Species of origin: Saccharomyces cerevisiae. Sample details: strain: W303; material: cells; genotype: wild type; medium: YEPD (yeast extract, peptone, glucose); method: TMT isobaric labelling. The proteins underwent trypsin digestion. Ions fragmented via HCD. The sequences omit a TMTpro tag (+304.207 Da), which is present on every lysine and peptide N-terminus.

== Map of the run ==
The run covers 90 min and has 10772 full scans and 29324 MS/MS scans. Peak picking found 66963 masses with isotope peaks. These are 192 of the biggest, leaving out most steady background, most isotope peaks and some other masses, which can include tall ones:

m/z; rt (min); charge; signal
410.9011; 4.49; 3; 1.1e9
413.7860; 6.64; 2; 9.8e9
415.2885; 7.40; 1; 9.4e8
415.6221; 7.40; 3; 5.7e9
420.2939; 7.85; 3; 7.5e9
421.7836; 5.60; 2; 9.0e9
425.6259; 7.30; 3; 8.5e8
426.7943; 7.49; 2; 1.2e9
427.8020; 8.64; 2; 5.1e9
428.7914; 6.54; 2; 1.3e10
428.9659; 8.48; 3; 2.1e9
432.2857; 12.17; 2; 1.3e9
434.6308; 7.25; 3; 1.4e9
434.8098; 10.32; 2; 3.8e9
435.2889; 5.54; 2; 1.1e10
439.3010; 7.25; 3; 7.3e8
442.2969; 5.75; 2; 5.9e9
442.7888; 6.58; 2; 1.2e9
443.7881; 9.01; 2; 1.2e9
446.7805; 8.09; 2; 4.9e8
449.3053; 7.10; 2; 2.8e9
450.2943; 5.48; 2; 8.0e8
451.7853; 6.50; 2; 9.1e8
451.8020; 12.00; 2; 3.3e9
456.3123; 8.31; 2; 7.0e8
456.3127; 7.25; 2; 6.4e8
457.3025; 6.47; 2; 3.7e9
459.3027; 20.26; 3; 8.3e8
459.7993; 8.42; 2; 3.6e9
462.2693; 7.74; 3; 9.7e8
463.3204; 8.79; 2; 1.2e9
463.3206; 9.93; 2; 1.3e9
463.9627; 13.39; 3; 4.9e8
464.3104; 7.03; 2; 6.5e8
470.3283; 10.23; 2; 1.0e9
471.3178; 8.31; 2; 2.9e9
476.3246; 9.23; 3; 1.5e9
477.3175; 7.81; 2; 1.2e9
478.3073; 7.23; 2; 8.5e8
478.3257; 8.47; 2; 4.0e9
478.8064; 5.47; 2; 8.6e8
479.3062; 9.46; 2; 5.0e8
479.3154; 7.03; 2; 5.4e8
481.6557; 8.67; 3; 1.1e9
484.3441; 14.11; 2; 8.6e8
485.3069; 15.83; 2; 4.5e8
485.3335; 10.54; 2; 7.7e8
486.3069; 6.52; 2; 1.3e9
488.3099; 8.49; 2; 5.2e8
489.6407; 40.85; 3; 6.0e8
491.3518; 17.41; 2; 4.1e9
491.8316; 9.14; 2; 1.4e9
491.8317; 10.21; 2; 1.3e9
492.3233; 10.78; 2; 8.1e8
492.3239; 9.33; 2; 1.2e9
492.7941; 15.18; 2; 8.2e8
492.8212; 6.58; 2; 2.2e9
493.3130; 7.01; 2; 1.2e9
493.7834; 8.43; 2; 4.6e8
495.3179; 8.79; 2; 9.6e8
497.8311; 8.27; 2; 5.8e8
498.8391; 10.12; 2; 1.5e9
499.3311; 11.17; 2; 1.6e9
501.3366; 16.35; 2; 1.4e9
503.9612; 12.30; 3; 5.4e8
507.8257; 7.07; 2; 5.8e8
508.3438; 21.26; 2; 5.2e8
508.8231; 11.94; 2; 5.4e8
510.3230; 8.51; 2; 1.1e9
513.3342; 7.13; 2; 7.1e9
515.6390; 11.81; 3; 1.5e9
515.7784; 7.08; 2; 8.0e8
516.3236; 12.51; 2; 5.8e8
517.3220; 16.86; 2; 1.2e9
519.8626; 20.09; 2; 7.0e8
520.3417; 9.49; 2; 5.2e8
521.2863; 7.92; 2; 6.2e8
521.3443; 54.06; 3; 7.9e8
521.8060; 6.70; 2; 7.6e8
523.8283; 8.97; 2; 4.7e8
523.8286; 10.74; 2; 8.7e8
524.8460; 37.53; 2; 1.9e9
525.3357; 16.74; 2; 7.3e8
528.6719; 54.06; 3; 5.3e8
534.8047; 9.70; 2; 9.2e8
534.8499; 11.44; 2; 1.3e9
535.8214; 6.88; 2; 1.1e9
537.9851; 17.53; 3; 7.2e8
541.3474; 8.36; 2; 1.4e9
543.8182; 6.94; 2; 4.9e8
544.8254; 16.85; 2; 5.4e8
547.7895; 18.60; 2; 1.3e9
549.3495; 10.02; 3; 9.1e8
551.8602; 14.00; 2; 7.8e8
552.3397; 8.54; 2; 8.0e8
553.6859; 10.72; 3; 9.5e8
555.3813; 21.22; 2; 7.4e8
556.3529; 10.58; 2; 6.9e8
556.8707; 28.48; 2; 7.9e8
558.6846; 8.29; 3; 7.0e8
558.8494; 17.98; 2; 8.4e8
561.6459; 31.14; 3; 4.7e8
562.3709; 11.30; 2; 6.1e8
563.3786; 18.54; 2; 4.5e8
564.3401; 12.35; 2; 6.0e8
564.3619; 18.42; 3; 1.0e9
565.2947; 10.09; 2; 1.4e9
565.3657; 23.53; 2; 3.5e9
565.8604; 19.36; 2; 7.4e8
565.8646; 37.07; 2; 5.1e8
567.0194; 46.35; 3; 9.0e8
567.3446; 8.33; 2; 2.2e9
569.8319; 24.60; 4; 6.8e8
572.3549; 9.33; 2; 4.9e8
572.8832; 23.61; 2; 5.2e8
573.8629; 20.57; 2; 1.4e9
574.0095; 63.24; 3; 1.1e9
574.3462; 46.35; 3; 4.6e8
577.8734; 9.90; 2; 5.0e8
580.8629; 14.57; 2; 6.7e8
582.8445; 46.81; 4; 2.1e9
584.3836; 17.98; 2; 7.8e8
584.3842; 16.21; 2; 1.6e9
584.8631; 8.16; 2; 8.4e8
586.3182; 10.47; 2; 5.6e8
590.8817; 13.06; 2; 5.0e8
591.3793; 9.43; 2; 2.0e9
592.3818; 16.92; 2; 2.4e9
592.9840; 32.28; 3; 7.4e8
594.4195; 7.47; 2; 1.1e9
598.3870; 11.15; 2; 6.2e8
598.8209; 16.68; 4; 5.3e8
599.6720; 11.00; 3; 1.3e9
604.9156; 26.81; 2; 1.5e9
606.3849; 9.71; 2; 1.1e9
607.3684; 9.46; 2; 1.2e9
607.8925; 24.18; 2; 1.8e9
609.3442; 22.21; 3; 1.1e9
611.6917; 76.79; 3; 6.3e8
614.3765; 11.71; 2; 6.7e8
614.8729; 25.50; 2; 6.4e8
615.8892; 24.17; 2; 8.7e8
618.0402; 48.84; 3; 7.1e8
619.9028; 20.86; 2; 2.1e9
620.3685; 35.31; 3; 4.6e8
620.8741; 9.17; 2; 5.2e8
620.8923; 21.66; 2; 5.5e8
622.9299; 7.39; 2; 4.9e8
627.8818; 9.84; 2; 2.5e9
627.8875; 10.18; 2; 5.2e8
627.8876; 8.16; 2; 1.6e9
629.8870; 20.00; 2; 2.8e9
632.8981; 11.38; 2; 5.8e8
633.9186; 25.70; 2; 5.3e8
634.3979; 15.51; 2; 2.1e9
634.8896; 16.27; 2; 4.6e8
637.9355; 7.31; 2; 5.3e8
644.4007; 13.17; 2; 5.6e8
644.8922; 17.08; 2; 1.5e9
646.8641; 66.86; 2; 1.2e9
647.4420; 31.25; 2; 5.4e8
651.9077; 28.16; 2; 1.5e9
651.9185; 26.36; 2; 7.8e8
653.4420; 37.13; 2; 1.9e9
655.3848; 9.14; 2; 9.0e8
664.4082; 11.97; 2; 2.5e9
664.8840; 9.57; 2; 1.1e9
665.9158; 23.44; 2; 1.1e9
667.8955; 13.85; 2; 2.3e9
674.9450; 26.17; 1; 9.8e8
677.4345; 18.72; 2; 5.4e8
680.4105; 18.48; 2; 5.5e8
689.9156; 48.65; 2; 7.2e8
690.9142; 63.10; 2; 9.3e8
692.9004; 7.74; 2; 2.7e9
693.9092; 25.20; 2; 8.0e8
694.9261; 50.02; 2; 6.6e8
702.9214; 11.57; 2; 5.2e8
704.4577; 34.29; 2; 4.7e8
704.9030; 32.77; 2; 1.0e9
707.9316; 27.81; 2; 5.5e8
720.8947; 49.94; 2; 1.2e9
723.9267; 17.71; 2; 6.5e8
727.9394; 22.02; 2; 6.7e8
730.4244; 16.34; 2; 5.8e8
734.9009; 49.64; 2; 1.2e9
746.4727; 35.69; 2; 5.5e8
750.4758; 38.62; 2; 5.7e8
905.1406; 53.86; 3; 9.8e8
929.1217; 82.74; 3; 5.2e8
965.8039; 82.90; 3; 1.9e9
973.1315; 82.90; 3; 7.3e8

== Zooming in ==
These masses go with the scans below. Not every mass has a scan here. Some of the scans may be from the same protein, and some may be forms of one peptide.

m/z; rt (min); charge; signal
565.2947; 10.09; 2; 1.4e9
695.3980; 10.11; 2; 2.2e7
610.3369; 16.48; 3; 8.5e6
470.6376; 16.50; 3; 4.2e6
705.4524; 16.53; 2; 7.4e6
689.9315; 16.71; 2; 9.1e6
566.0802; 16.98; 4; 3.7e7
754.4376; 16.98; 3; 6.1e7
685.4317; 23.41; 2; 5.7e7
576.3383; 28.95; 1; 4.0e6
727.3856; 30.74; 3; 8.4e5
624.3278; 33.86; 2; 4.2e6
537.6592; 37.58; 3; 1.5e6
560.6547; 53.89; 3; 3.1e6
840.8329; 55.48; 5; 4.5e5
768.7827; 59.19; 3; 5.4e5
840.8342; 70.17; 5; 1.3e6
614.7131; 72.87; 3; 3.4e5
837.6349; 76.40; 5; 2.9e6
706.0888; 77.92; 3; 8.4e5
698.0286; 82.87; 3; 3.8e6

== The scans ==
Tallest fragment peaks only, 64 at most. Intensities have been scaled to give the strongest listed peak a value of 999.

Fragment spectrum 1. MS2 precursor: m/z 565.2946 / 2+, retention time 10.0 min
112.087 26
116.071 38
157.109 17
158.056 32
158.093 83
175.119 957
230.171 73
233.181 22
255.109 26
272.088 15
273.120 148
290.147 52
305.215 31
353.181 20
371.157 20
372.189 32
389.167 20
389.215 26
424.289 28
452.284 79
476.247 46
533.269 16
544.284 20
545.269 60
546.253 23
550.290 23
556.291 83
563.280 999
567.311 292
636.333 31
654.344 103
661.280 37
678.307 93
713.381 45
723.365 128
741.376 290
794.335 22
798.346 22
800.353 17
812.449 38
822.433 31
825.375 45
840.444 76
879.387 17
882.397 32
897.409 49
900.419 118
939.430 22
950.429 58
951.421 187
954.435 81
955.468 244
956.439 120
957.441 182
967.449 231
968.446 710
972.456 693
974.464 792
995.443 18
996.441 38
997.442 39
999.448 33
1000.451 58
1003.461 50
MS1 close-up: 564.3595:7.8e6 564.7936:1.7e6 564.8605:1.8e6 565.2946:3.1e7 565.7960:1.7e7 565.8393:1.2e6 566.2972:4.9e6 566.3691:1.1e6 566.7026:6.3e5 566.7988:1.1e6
Possible peptides:
#1 FDSSVDR [firm]
Fragment ions: 175.119 y1, 290.147 y2, 389.215 y3, 476.247 y4, 563.280 y5, 678.307 y6, 452.284 b1, 567.311 b2, 654.344 b3, 741.376 b4, 840.444 b5, 955.468 b6, 157.109 y1-H2O, 158.093 y1-NH3, 273.120 y2-NH3, 372.189 y3-NH3, 545.269 y5-H2O, 546.253 y5-NH3, 661.280 y6-NH3, 636.333 b3-H2O, 723.365 b4-H2O, 822.433 b5-H2O, 424.289 a1, 713.381 a4, 812.449 a5, 556.291 precursor-H2O++, 389.167 internal-DSSV, 112.087 R-NH3 immonium, 305.215 intact tag

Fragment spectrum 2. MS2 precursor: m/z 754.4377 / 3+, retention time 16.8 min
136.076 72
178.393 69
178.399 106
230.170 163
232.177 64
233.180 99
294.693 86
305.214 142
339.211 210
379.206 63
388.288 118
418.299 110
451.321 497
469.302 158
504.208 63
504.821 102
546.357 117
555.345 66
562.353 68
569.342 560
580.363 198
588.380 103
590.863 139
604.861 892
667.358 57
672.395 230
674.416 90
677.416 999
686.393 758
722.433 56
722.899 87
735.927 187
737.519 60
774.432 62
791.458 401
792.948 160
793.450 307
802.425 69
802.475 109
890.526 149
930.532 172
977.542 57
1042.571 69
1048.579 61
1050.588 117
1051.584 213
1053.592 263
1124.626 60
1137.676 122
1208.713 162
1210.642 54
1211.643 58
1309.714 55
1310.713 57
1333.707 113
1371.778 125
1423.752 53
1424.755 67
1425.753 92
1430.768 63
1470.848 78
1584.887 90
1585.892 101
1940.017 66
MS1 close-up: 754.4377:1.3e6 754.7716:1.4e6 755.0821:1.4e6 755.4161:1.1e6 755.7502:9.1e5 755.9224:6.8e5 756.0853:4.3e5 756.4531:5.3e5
Possible peptides:
#1 KAEAEAYVNPEK [firm]
Fragment ions: 451.321 y1, 580.363 y2, 677.416 y3, 339.211 y3++, 791.458 y4, 890.526 y5, 1053.592 y6, 1124.626 y7, 737.519 b1, 469.302 b3++, 504.821 b4++, 1137.676 b5, 569.342 b5++, 1208.713 b6, 604.861 b6++, 1371.778 b7, 686.393 b7++, 1470.848 b8, 735.927 b8++, 1584.887 b9, 792.948 b9++, 562.353 y2-H2O, 774.432 y4-NH3, 136.076 Y immonium, 305.214 intact tag, 1585.892 b9 M+1

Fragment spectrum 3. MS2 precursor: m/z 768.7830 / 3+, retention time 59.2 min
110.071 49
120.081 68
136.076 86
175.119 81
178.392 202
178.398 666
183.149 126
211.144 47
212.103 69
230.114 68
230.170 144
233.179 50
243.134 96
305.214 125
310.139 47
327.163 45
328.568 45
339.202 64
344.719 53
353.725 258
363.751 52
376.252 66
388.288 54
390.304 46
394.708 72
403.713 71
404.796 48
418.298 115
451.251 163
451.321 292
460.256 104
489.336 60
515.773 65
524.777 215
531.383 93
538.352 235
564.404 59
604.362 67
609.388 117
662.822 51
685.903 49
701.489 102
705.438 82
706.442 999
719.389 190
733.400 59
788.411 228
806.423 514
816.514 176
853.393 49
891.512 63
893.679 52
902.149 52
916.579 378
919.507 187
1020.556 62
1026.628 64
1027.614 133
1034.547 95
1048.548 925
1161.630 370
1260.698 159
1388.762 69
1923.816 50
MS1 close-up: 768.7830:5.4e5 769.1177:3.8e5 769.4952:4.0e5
Possible peptides:
#1 AIDDSLELVQPLPASK [firm]
Fragment ions: 451.321 y1, 538.352 y2, 609.388 y3, 706.442 y4, 353.725 y4++, 916.579 y6, 376.252 b1, 489.336 b2, 604.362 b3, 719.389 b4, 806.423 b5, 919.507 b6, 1048.548 b7, 1161.630 b8, 1260.698 b9, 1388.762 b10, 344.719 y4-H2O++, 1026.628 y7-H2O, 1027.614 y7-NH3, 788.411 b5-H2O, 891.512 a6, 1020.556 a7, 183.149 internal-PL-CO, 211.144 internal-PL, 243.134 internal-LE, 339.202 internal-QPL, 305.214 intact tag

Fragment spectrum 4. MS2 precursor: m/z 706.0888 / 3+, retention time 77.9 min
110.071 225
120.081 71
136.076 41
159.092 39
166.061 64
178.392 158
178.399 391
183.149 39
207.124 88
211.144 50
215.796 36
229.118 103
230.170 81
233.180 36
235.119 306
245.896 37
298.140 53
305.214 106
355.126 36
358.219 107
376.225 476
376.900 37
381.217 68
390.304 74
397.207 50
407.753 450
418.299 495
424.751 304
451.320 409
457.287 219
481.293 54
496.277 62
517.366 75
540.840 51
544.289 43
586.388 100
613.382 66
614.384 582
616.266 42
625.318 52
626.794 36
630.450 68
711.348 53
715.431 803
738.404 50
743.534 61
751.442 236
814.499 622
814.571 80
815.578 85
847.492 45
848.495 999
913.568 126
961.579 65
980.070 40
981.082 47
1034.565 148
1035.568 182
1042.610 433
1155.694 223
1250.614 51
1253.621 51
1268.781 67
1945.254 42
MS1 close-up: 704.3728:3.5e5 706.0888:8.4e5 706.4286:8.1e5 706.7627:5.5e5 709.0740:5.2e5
Possible peptides:
#1 LPAEVVELLPHYK [good]
Fragment ions: 451.320 y1, 614.384 y2, 751.442 y3, 376.225 y3++, 848.495 y4, 424.751 y4++, 961.579 y5, 481.293 y5++, 418.299 b1, 586.388 b3, 715.431 b4, 814.499 b5, 913.568 b6, 1042.610 b7, 1155.694 b8, 1268.781 b9, 390.304 a1, 183.149 internal-LP-CO, 207.124 internal-PH-CO, 211.144 internal-LP, 229.118 internal-EV, 235.119 internal-PH, 298.140 internal-PAE, 397.207 internal-PAEV, 496.277 internal-PAEVV, 625.318 internal-PAEVVE, 110.071 H immonium, 136.076 Y immonium, 305.214 intact tag

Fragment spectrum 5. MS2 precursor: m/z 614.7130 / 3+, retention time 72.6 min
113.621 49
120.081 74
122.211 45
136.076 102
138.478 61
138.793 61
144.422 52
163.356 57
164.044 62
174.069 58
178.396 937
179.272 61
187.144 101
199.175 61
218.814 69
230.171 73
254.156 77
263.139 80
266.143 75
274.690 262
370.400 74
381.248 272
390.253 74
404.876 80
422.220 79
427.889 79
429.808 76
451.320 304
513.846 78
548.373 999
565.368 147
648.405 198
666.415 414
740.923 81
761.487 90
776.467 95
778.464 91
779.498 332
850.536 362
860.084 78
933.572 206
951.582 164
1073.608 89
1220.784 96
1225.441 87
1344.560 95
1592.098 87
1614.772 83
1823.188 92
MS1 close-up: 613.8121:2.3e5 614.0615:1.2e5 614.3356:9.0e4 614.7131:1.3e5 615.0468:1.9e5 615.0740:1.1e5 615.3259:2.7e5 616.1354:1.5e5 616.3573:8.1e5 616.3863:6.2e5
Possible peptides:
#1 FLTLATLTEPK [firm]
Fragment ions: 451.320 y1, 548.373 y2, 274.690 y2++, 778.464 y4, 565.368 b2, 666.415 b3, 779.498 b4, 850.536 b5, 951.582 b6, 648.405 b3-H2O, 761.487 b4-H2O, 933.572 b6-H2O, 120.081 F immonium

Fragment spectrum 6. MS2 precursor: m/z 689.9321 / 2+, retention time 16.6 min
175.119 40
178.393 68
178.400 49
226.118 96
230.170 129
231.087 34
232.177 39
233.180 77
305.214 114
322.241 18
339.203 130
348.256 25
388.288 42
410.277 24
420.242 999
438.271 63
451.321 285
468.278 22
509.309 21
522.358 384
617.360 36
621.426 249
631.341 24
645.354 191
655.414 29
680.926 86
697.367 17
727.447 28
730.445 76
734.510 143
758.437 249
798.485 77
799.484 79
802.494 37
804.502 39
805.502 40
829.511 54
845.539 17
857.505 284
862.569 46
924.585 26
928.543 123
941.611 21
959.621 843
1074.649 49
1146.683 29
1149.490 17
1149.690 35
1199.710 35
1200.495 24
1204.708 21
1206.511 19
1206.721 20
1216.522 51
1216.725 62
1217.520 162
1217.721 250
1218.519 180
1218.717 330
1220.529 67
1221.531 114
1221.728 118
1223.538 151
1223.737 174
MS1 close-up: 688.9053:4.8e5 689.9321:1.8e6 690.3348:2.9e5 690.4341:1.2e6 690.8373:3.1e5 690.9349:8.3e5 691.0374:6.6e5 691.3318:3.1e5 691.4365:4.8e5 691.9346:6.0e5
Possible peptides:
#1 DPQLVAK [firm]
Fragment ions: 451.321 y1, 522.358 y2, 621.426 y3, 734.510 y4, 862.569 y5, 959.621 y6, 420.242 b1, 645.354 b3, 758.437 b4, 857.505 b5, 928.543 b6, 845.539 y5-NH3, 617.360 a3, 730.445 a4, 829.511 a5, 680.926 precursor-H2O++, 226.118 internal-PQ, 339.203 internal-PQL, 438.271 internal-PQLV, 509.309 internal-PQLVA, 305.214 intact tag

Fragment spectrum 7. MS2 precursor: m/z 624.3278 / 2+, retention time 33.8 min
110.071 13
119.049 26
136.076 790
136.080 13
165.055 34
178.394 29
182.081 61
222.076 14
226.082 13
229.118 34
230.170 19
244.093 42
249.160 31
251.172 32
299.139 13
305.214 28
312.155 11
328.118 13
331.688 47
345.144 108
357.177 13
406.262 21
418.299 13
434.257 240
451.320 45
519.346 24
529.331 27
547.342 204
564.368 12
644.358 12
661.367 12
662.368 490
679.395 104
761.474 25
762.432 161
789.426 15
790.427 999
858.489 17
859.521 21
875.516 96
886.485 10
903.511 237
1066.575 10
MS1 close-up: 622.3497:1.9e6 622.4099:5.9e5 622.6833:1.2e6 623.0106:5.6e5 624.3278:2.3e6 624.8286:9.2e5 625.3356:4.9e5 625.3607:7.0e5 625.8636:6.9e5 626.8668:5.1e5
Possible peptides:
#1 EIDQLYY [firm]
Fragment ions: 182.081 y1, 345.144 y2, 434.257 b1, 547.342 b2, 662.368 b3, 790.427 b4, 903.511 b5, 1066.575 b6, 529.331 b2-H2O, 644.358 b3-H2O, 886.485 b5-NH3, 406.262 a1, 519.346 a2, 762.432 a4, 875.516 a5, 229.118 internal-ID, 244.093 internal-DQ, 357.177 internal-IDQ, 136.076 Y immonium, 305.214 intact tag

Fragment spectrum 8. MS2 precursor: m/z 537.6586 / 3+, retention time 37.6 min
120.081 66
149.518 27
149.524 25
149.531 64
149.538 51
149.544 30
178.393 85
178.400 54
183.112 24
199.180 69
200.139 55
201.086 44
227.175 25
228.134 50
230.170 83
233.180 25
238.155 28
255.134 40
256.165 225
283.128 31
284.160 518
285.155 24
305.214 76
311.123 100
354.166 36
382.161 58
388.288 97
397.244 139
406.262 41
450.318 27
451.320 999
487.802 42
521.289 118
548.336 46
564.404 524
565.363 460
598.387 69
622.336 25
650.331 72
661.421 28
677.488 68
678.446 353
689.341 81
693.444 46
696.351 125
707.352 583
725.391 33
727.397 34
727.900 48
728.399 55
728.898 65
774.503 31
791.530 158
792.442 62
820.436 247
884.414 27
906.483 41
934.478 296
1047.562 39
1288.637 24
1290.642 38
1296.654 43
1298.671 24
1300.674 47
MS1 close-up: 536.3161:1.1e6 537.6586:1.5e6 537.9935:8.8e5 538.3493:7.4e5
Possible peptides:
#1 TDEGLNLLK [firm]
Fragment ions: 451.320 y1, 564.404 y2, 677.488 y3, 791.530 y4, 406.262 b1, 521.289 b2, 650.331 b3, 707.352 b4, 820.436 b5, 934.478 b6, 1047.562 b7, 774.503 y4-NH3, 689.341 b4-H2O, 622.336 a3, 792.442 a5, 906.483 a6, 199.180 internal-LL-CO, 200.139 internal-LN-CO, 227.175 internal-LL, 228.134 internal-LN, 285.155 internal-GLN, 305.214 intact tag

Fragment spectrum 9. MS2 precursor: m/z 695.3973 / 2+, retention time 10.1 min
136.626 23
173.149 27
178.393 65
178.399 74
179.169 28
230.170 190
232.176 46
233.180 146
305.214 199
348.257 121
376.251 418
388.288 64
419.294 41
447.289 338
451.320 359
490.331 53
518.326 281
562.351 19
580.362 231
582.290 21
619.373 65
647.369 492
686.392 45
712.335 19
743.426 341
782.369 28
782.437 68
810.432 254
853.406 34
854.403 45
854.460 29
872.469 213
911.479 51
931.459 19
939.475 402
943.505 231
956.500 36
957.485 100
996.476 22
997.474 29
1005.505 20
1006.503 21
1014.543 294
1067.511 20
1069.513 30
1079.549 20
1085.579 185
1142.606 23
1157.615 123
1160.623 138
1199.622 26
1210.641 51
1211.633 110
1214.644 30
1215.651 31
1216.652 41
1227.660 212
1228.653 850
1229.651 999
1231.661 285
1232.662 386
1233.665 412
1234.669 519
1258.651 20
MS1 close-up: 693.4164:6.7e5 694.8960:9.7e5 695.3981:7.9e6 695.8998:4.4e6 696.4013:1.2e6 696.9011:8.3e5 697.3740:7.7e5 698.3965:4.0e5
Possible peptides:
#1 AAAEYEK [firm]
Fragment ions: 451.320 y1, 580.362 y2, 743.426 y3, 872.469 y4, 943.505 y5, 1014.543 y6, 376.251 b1, 447.289 b2, 518.326 b3, 647.369 b4, 810.432 b5, 939.475 b6, 562.351 y2-H2O, 854.460 y4-H2O, 348.257 a1, 419.294 a2, 490.331 a3, 619.373 a4, 782.437 a5, 911.479 a6, 686.392 precursor-H2O++, 305.214 intact tag

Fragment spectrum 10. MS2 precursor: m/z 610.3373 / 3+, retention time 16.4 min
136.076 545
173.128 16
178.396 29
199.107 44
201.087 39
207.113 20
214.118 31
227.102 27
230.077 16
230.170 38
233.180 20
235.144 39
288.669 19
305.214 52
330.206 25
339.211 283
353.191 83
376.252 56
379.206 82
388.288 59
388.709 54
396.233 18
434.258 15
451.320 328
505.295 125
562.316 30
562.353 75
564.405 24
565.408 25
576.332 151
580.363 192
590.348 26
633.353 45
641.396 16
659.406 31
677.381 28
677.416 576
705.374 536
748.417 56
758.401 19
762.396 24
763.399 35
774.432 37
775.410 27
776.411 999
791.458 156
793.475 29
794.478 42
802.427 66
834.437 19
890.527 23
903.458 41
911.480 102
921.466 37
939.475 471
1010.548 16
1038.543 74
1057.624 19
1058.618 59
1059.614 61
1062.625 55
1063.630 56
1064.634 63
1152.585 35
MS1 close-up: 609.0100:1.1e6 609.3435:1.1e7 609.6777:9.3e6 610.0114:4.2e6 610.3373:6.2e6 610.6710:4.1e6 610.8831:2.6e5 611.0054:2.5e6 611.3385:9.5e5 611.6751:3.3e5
Against scan 2, the neutral mass is about 432.30 Da lighter. Recurring here: scan 2's y1, y2, y3, y3++, y4 and y5. Moved by the same mass: that scan's b5 to 705.374 (b4 here), b6 to 776.411 (b5 here), b7 to 939.475 (b6 here), b8 to 1038.543 (b7 here), b9 to 1152.585 (b8 here).
Possible peptides:
#1 AEAEAYVNPEK [firm]
Fragment ions: 451.320 y1, 580.363 y2, 677.416 y3, 339.211 y3++, 791.458 y4, 396.233 y4++, 890.527 y5, 376.252 b1, 505.295 b2, 576.332 b3, 705.374 b4, 776.411 b5, 939.475 b6, 1038.543 b7, 1152.585 b8, 562.353 y2-H2O, 659.406 y3-H2O, 330.206 y3-H2O++, 774.432 y4-NH3, 758.401 b5-H2O, 921.466 b6-H2O, 677.381 a4, 748.417 a5, 911.480 a6, 1010.548 a7, 199.107 internal-PE-CO, 201.087 internal-EA, 214.118 internal-VN, 227.102 internal-PE, 136.076 Y immonium, 305.214 intact tag
Apparently also in the isolation window: EQAEASIDNLK, charge 3, m/z 609.34; its peaks: 562.316 b2, 564.405 y2, 633.353 b3, 762.396 b4, 793.475 y4, 1064.634 y7

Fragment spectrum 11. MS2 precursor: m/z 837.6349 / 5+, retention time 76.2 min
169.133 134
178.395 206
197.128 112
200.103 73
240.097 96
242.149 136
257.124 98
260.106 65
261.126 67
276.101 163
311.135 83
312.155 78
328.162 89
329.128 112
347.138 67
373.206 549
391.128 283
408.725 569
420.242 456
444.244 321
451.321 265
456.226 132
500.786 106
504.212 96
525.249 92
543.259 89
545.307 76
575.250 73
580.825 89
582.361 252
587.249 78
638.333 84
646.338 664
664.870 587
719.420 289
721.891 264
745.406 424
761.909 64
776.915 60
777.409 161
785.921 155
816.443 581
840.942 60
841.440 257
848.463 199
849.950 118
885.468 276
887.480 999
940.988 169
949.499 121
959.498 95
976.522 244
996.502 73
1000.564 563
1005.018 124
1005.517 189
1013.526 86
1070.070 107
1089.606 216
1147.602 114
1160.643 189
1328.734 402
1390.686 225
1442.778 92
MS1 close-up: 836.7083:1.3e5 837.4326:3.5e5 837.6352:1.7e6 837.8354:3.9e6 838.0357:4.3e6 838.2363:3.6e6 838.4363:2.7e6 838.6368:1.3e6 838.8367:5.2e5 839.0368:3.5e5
Possible peptides:
#1 DPEVAAIM[Oxidation]QDPVMQSILQQAQQNPAALQEHMK [firm]
Fragment ions: 451.321 y1, 582.361 y2, 719.420 y3, 848.463 y4, 976.522 y5, 1089.606 y6, 545.307 y6++, 1160.643 y7, 580.825 y7++, 1328.734 y9, 664.870 y9++, 1442.778 y10, 721.891 y10++, 785.921 y11++, 849.950 y12++, 885.468 y13++, 949.499 y14++, 1013.526 y15++, 1070.070 y16++, 420.242 b1, 646.338 b3, 745.406 b4, 816.443 b5, 887.480 b6, 1000.564 b7, 1147.602 b8, 1390.686 b10, 959.498 y5-NH3, 776.915 y11-H2O++, 777.409 y11-NH3++, 840.942 y12-H2O++, 841.440 y12-NH3++, 940.988 y14-NH3++, 1005.018 y15-NH3++, 169.133 internal-PV-CO, 197.128 internal-PV, 200.103 internal-QA, 242.149 internal-LQ, 257.124 internal-QQ, 260.106 internal-MQ, 261.126 internal-IM[Oxidation], 276.101 internal-M[Oxidation]Q, 312.155 internal-DPV, 328.162 internal-QQA, 329.128 internal-MQS-H2O, 347.138 internal-MQS, 391.128 internal-M[Oxidation]QD, 456.226 internal-PVMQ, 504.212 internal-IM[Oxidation]QD, 543.259 internal-PVMQS, 1005.517 y15-NH3++ M+1

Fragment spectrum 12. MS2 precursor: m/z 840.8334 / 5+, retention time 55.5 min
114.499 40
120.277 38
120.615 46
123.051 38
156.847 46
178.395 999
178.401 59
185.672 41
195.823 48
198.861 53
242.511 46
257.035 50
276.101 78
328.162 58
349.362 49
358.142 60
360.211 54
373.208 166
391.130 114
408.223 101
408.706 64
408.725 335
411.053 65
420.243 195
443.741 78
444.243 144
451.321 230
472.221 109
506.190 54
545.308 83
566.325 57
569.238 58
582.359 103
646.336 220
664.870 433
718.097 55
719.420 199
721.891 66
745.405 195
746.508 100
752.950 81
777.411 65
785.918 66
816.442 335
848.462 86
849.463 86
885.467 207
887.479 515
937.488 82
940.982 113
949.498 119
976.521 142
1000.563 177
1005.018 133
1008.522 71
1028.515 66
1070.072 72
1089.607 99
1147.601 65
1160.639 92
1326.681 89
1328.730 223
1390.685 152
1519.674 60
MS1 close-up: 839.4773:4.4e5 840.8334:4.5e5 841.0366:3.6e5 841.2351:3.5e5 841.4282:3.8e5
Compared with scan 11, the neutral mass is about 15.99 Da heavier. Shared peaks include scan 11's y7, y9, y9++, y10++, y11++, y13++, y14++ and y16++.
Possible peptides:
#1 DPEVAAIM[Oxidation]QDPVM[Oxidation]QSILQQAQQNPAALQEHMK [firm]
Fragment ions: 451.321 y1, 582.359 y2, 719.420 y3, 360.211 y3++, 848.462 y4, 976.521 y5, 1089.607 y6, 545.308 y6++, 1160.639 y7, 1328.730 y9, 664.870 y9++, 721.891 y10++, 785.918 y11++, 885.467 y13++, 949.498 y14++, 1070.072 y16++, 937.488 y22+++, 420.243 b1, 646.336 b3, 745.405 b4, 816.442 b5, 887.479 b6, 1000.563 b7, 1147.601 b8, 1390.685 b10, 777.411 y11-NH3++, 940.982 y14-NH3++, 1005.018 y15-NH3++, 1326.681 b10-CH4SO, 276.101 internal-M[Oxidation]Q, 328.162 internal-QQA, 391.130 internal-M[Oxidation]QD, 472.221 internal-PVM[Oxidation]Q, 849.463 y4 M+1

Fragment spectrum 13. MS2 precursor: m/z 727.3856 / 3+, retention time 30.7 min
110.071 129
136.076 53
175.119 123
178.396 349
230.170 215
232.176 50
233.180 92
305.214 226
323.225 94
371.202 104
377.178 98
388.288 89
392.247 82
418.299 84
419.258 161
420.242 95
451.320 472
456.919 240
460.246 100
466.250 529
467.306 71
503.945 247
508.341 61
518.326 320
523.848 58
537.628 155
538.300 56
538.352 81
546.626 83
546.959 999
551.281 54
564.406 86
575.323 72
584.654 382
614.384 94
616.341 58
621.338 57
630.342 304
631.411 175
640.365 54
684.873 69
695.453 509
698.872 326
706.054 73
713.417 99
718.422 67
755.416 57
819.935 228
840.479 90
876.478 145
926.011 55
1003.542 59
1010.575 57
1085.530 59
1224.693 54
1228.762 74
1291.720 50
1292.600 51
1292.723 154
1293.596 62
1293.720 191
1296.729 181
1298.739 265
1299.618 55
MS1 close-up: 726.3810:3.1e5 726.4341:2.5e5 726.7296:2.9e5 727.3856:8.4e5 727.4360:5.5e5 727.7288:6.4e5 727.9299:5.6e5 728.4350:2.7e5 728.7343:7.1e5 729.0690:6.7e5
Possible peptides: none found

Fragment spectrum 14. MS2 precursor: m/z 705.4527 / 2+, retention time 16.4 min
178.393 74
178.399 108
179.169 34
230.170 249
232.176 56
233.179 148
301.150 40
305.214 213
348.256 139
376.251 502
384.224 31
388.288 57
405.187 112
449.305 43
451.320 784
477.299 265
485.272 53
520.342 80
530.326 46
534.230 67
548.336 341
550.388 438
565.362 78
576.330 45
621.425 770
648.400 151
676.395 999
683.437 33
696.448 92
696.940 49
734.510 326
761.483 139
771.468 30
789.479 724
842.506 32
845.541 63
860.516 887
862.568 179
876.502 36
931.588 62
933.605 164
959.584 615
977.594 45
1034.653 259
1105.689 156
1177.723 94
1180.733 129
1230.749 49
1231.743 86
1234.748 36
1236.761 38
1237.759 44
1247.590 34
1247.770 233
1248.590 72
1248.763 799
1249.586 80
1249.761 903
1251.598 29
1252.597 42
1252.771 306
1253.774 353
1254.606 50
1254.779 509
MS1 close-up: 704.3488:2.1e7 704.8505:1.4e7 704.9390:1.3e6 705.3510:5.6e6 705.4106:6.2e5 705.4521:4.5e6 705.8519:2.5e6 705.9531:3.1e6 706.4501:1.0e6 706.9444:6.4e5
Possible peptides:
#1 ATAQIAVK [firm]
Fragment ions: 451.320 y1, 550.388 y2, 621.425 y3, 734.510 y4, 862.568 y5, 933.605 y6, 1034.653 y7, 376.251 b1, 477.299 b2, 548.336 b3, 676.395 b4, 789.479 b5, 860.516 b6, 959.584 b7, 845.541 y5-NH3, 530.326 b3-H2O, 771.468 b5-H2O, 842.506 b6-H2O, 348.256 a1, 449.305 a2, 520.342 a3, 648.400 a4, 761.483 a5, 931.588 a7, 696.448 precursor-H2O++, 696.940 precursor-NH3++, 301.150 internal-TAQ, 384.224 internal-AQIA, 305.214 intact tag

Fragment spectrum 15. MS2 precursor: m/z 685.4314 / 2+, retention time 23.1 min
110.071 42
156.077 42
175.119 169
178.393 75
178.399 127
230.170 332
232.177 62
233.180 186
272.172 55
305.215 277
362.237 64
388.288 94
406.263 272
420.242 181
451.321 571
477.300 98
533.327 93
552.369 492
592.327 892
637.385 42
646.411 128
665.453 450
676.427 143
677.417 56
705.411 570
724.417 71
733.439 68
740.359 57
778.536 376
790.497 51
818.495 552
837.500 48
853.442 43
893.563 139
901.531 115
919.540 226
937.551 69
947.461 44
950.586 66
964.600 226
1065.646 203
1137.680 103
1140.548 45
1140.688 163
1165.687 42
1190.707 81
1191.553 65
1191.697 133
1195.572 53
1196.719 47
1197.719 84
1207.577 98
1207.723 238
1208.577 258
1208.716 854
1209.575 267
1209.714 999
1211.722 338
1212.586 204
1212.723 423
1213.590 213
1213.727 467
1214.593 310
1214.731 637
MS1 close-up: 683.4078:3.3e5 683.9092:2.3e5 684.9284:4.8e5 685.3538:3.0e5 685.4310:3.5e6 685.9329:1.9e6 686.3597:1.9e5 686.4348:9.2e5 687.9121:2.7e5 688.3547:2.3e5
Possible peptides:
#1 TADILTK [firm]
Fragment ions: 451.321 y1, 552.369 y2, 665.453 y3, 778.536 y4, 893.563 y5, 964.600 y6, 406.263 b1, 477.300 b2, 592.327 b3, 705.411 b4, 818.495 b5, 919.540 b6, 901.531 b6-H2O, 677.417 a4, 790.497 a5, 676.427 precursor-H2O++, 305.215 intact tag
Apparently also in the isolation window: DLLSADK, charge 2, m/z 685.41; its peaks: 533.327 b2, 637.385 y3, 646.411 b3, 724.417 y4, 733.439 b4, 837.500 y5, 950.586 y6

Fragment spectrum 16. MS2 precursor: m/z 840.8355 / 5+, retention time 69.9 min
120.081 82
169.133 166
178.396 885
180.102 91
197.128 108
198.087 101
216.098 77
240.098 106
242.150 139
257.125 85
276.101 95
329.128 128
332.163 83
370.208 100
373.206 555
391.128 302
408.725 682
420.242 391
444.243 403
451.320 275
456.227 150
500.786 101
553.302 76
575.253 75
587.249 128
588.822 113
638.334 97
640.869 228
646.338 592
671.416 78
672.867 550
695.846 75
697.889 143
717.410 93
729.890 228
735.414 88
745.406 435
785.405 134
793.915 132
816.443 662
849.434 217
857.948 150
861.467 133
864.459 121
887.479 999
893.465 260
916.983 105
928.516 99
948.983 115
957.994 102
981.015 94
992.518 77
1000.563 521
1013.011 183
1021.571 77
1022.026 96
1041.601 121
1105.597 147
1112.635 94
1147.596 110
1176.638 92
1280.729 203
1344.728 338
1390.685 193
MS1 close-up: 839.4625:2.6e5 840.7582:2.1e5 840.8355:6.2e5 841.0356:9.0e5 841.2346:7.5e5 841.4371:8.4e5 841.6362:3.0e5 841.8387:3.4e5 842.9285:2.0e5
The same precursor as scan 12, but 14 min later. A modification may sit on another residue here, which would move the fragments between the two sites. Recurring here: that scan's b3, b4, b5, b6, b7, b8, b10 and y1.
Possible peptides:
#1 DPEVAAIM[Oxidation]QDPVMQSILQQAQQNPAALQEHM[Oxidation]K [firm]
Fragment ions: 451.320 y1, 735.414 y3, 864.459 y4, 992.518 y5, 1105.597 y6, 553.302 y6++, 1176.638 y7, 588.822 y7++, 1344.728 y9, 672.867 y9++, 729.890 y10++, 793.915 y11++, 857.948 y12++, 893.465 y13++, 420.242 b1, 646.338 b3, 745.406 b4, 816.443 b5, 887.479 b6, 1000.563 b7, 1147.596 b8, 1390.685 b10, 671.416 y3-CH4SO, 928.516 y5-CH4SO, 1041.601 y6-CH4SO, 1112.635 y7-CH4SO, 1280.729 y9-CH4SO, 640.869 y9-CH4SO++, 697.889 y10-CH4SO++, 785.405 y11-NH3++, 849.434 y12-NH3++, 861.467 y13-CH4SO++, 948.983 y14-NH3++, 1013.011 y15-NH3++, 717.410 a4, 169.133 internal-PV-CO, 197.128 internal-PV, 198.087 internal-QS-H2O, 216.098 internal-QS, 242.150 internal-LQ, 257.125 internal-QQ, 276.101 internal-M[Oxidation]Q, 332.163 internal-AIM[Oxidation], 370.208 internal-LQQ, 391.128 internal-M[Oxidation]QD, 456.227 internal-PVMQ

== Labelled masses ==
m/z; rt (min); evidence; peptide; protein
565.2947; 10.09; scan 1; FDSSVDR; FPR1
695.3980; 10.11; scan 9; AAAEYEK; STI1
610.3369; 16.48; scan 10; AEAEAYVNPEK; STI1
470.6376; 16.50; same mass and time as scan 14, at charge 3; ATAQIAVK; STI1
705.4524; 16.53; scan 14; ATAQIAVK; STI1
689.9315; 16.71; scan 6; DPQLVAK; STI1 (or a close relative)
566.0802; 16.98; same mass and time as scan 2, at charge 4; KAEAEAYVNPEK; STI1
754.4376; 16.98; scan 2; KAEAEAYVNPEK; STI1
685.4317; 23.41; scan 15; TADILTK; STI1
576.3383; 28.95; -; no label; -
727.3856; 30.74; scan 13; no label; -
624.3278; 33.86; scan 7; EIDQLYY; STI1
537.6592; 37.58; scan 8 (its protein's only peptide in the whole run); TDEGLNLLK; IML2 (rests on one peptide)
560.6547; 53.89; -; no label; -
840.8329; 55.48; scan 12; DPEVAAIM[Oxidation]QDPVM[Oxidation]QSILQQAQQNPAALQEHMK; STI1
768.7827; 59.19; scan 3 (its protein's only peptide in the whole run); AIDDSLELVQPLPASK; DUF1 (rests on one peptide)
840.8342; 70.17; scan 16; DPEVAAIM[Oxidation]QDPVMQSILQQAQQNPAALQEHM[Oxidation]K; STI1
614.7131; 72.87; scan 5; FLTLATLTEPK; MDY2
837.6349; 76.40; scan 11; DPEVAAIM[Oxidation]QDPVMQSILQQAQQNPAALQEHMK; STI1
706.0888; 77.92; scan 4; LPAEVVELLPHYK; SPT4
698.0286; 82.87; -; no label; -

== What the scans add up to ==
- Scans 2, 6, 7, 9, 10, 11, 12, 14, 15 and 16: 8 peptides of Heat shock protein STI1 (STI1, P15705). These scans cover residues 157-163, 302-308, 368-374, 384-395, 471-478, 505-511 and 537-568 of its 589 residues. 1 of the peptides could also come from a close relative.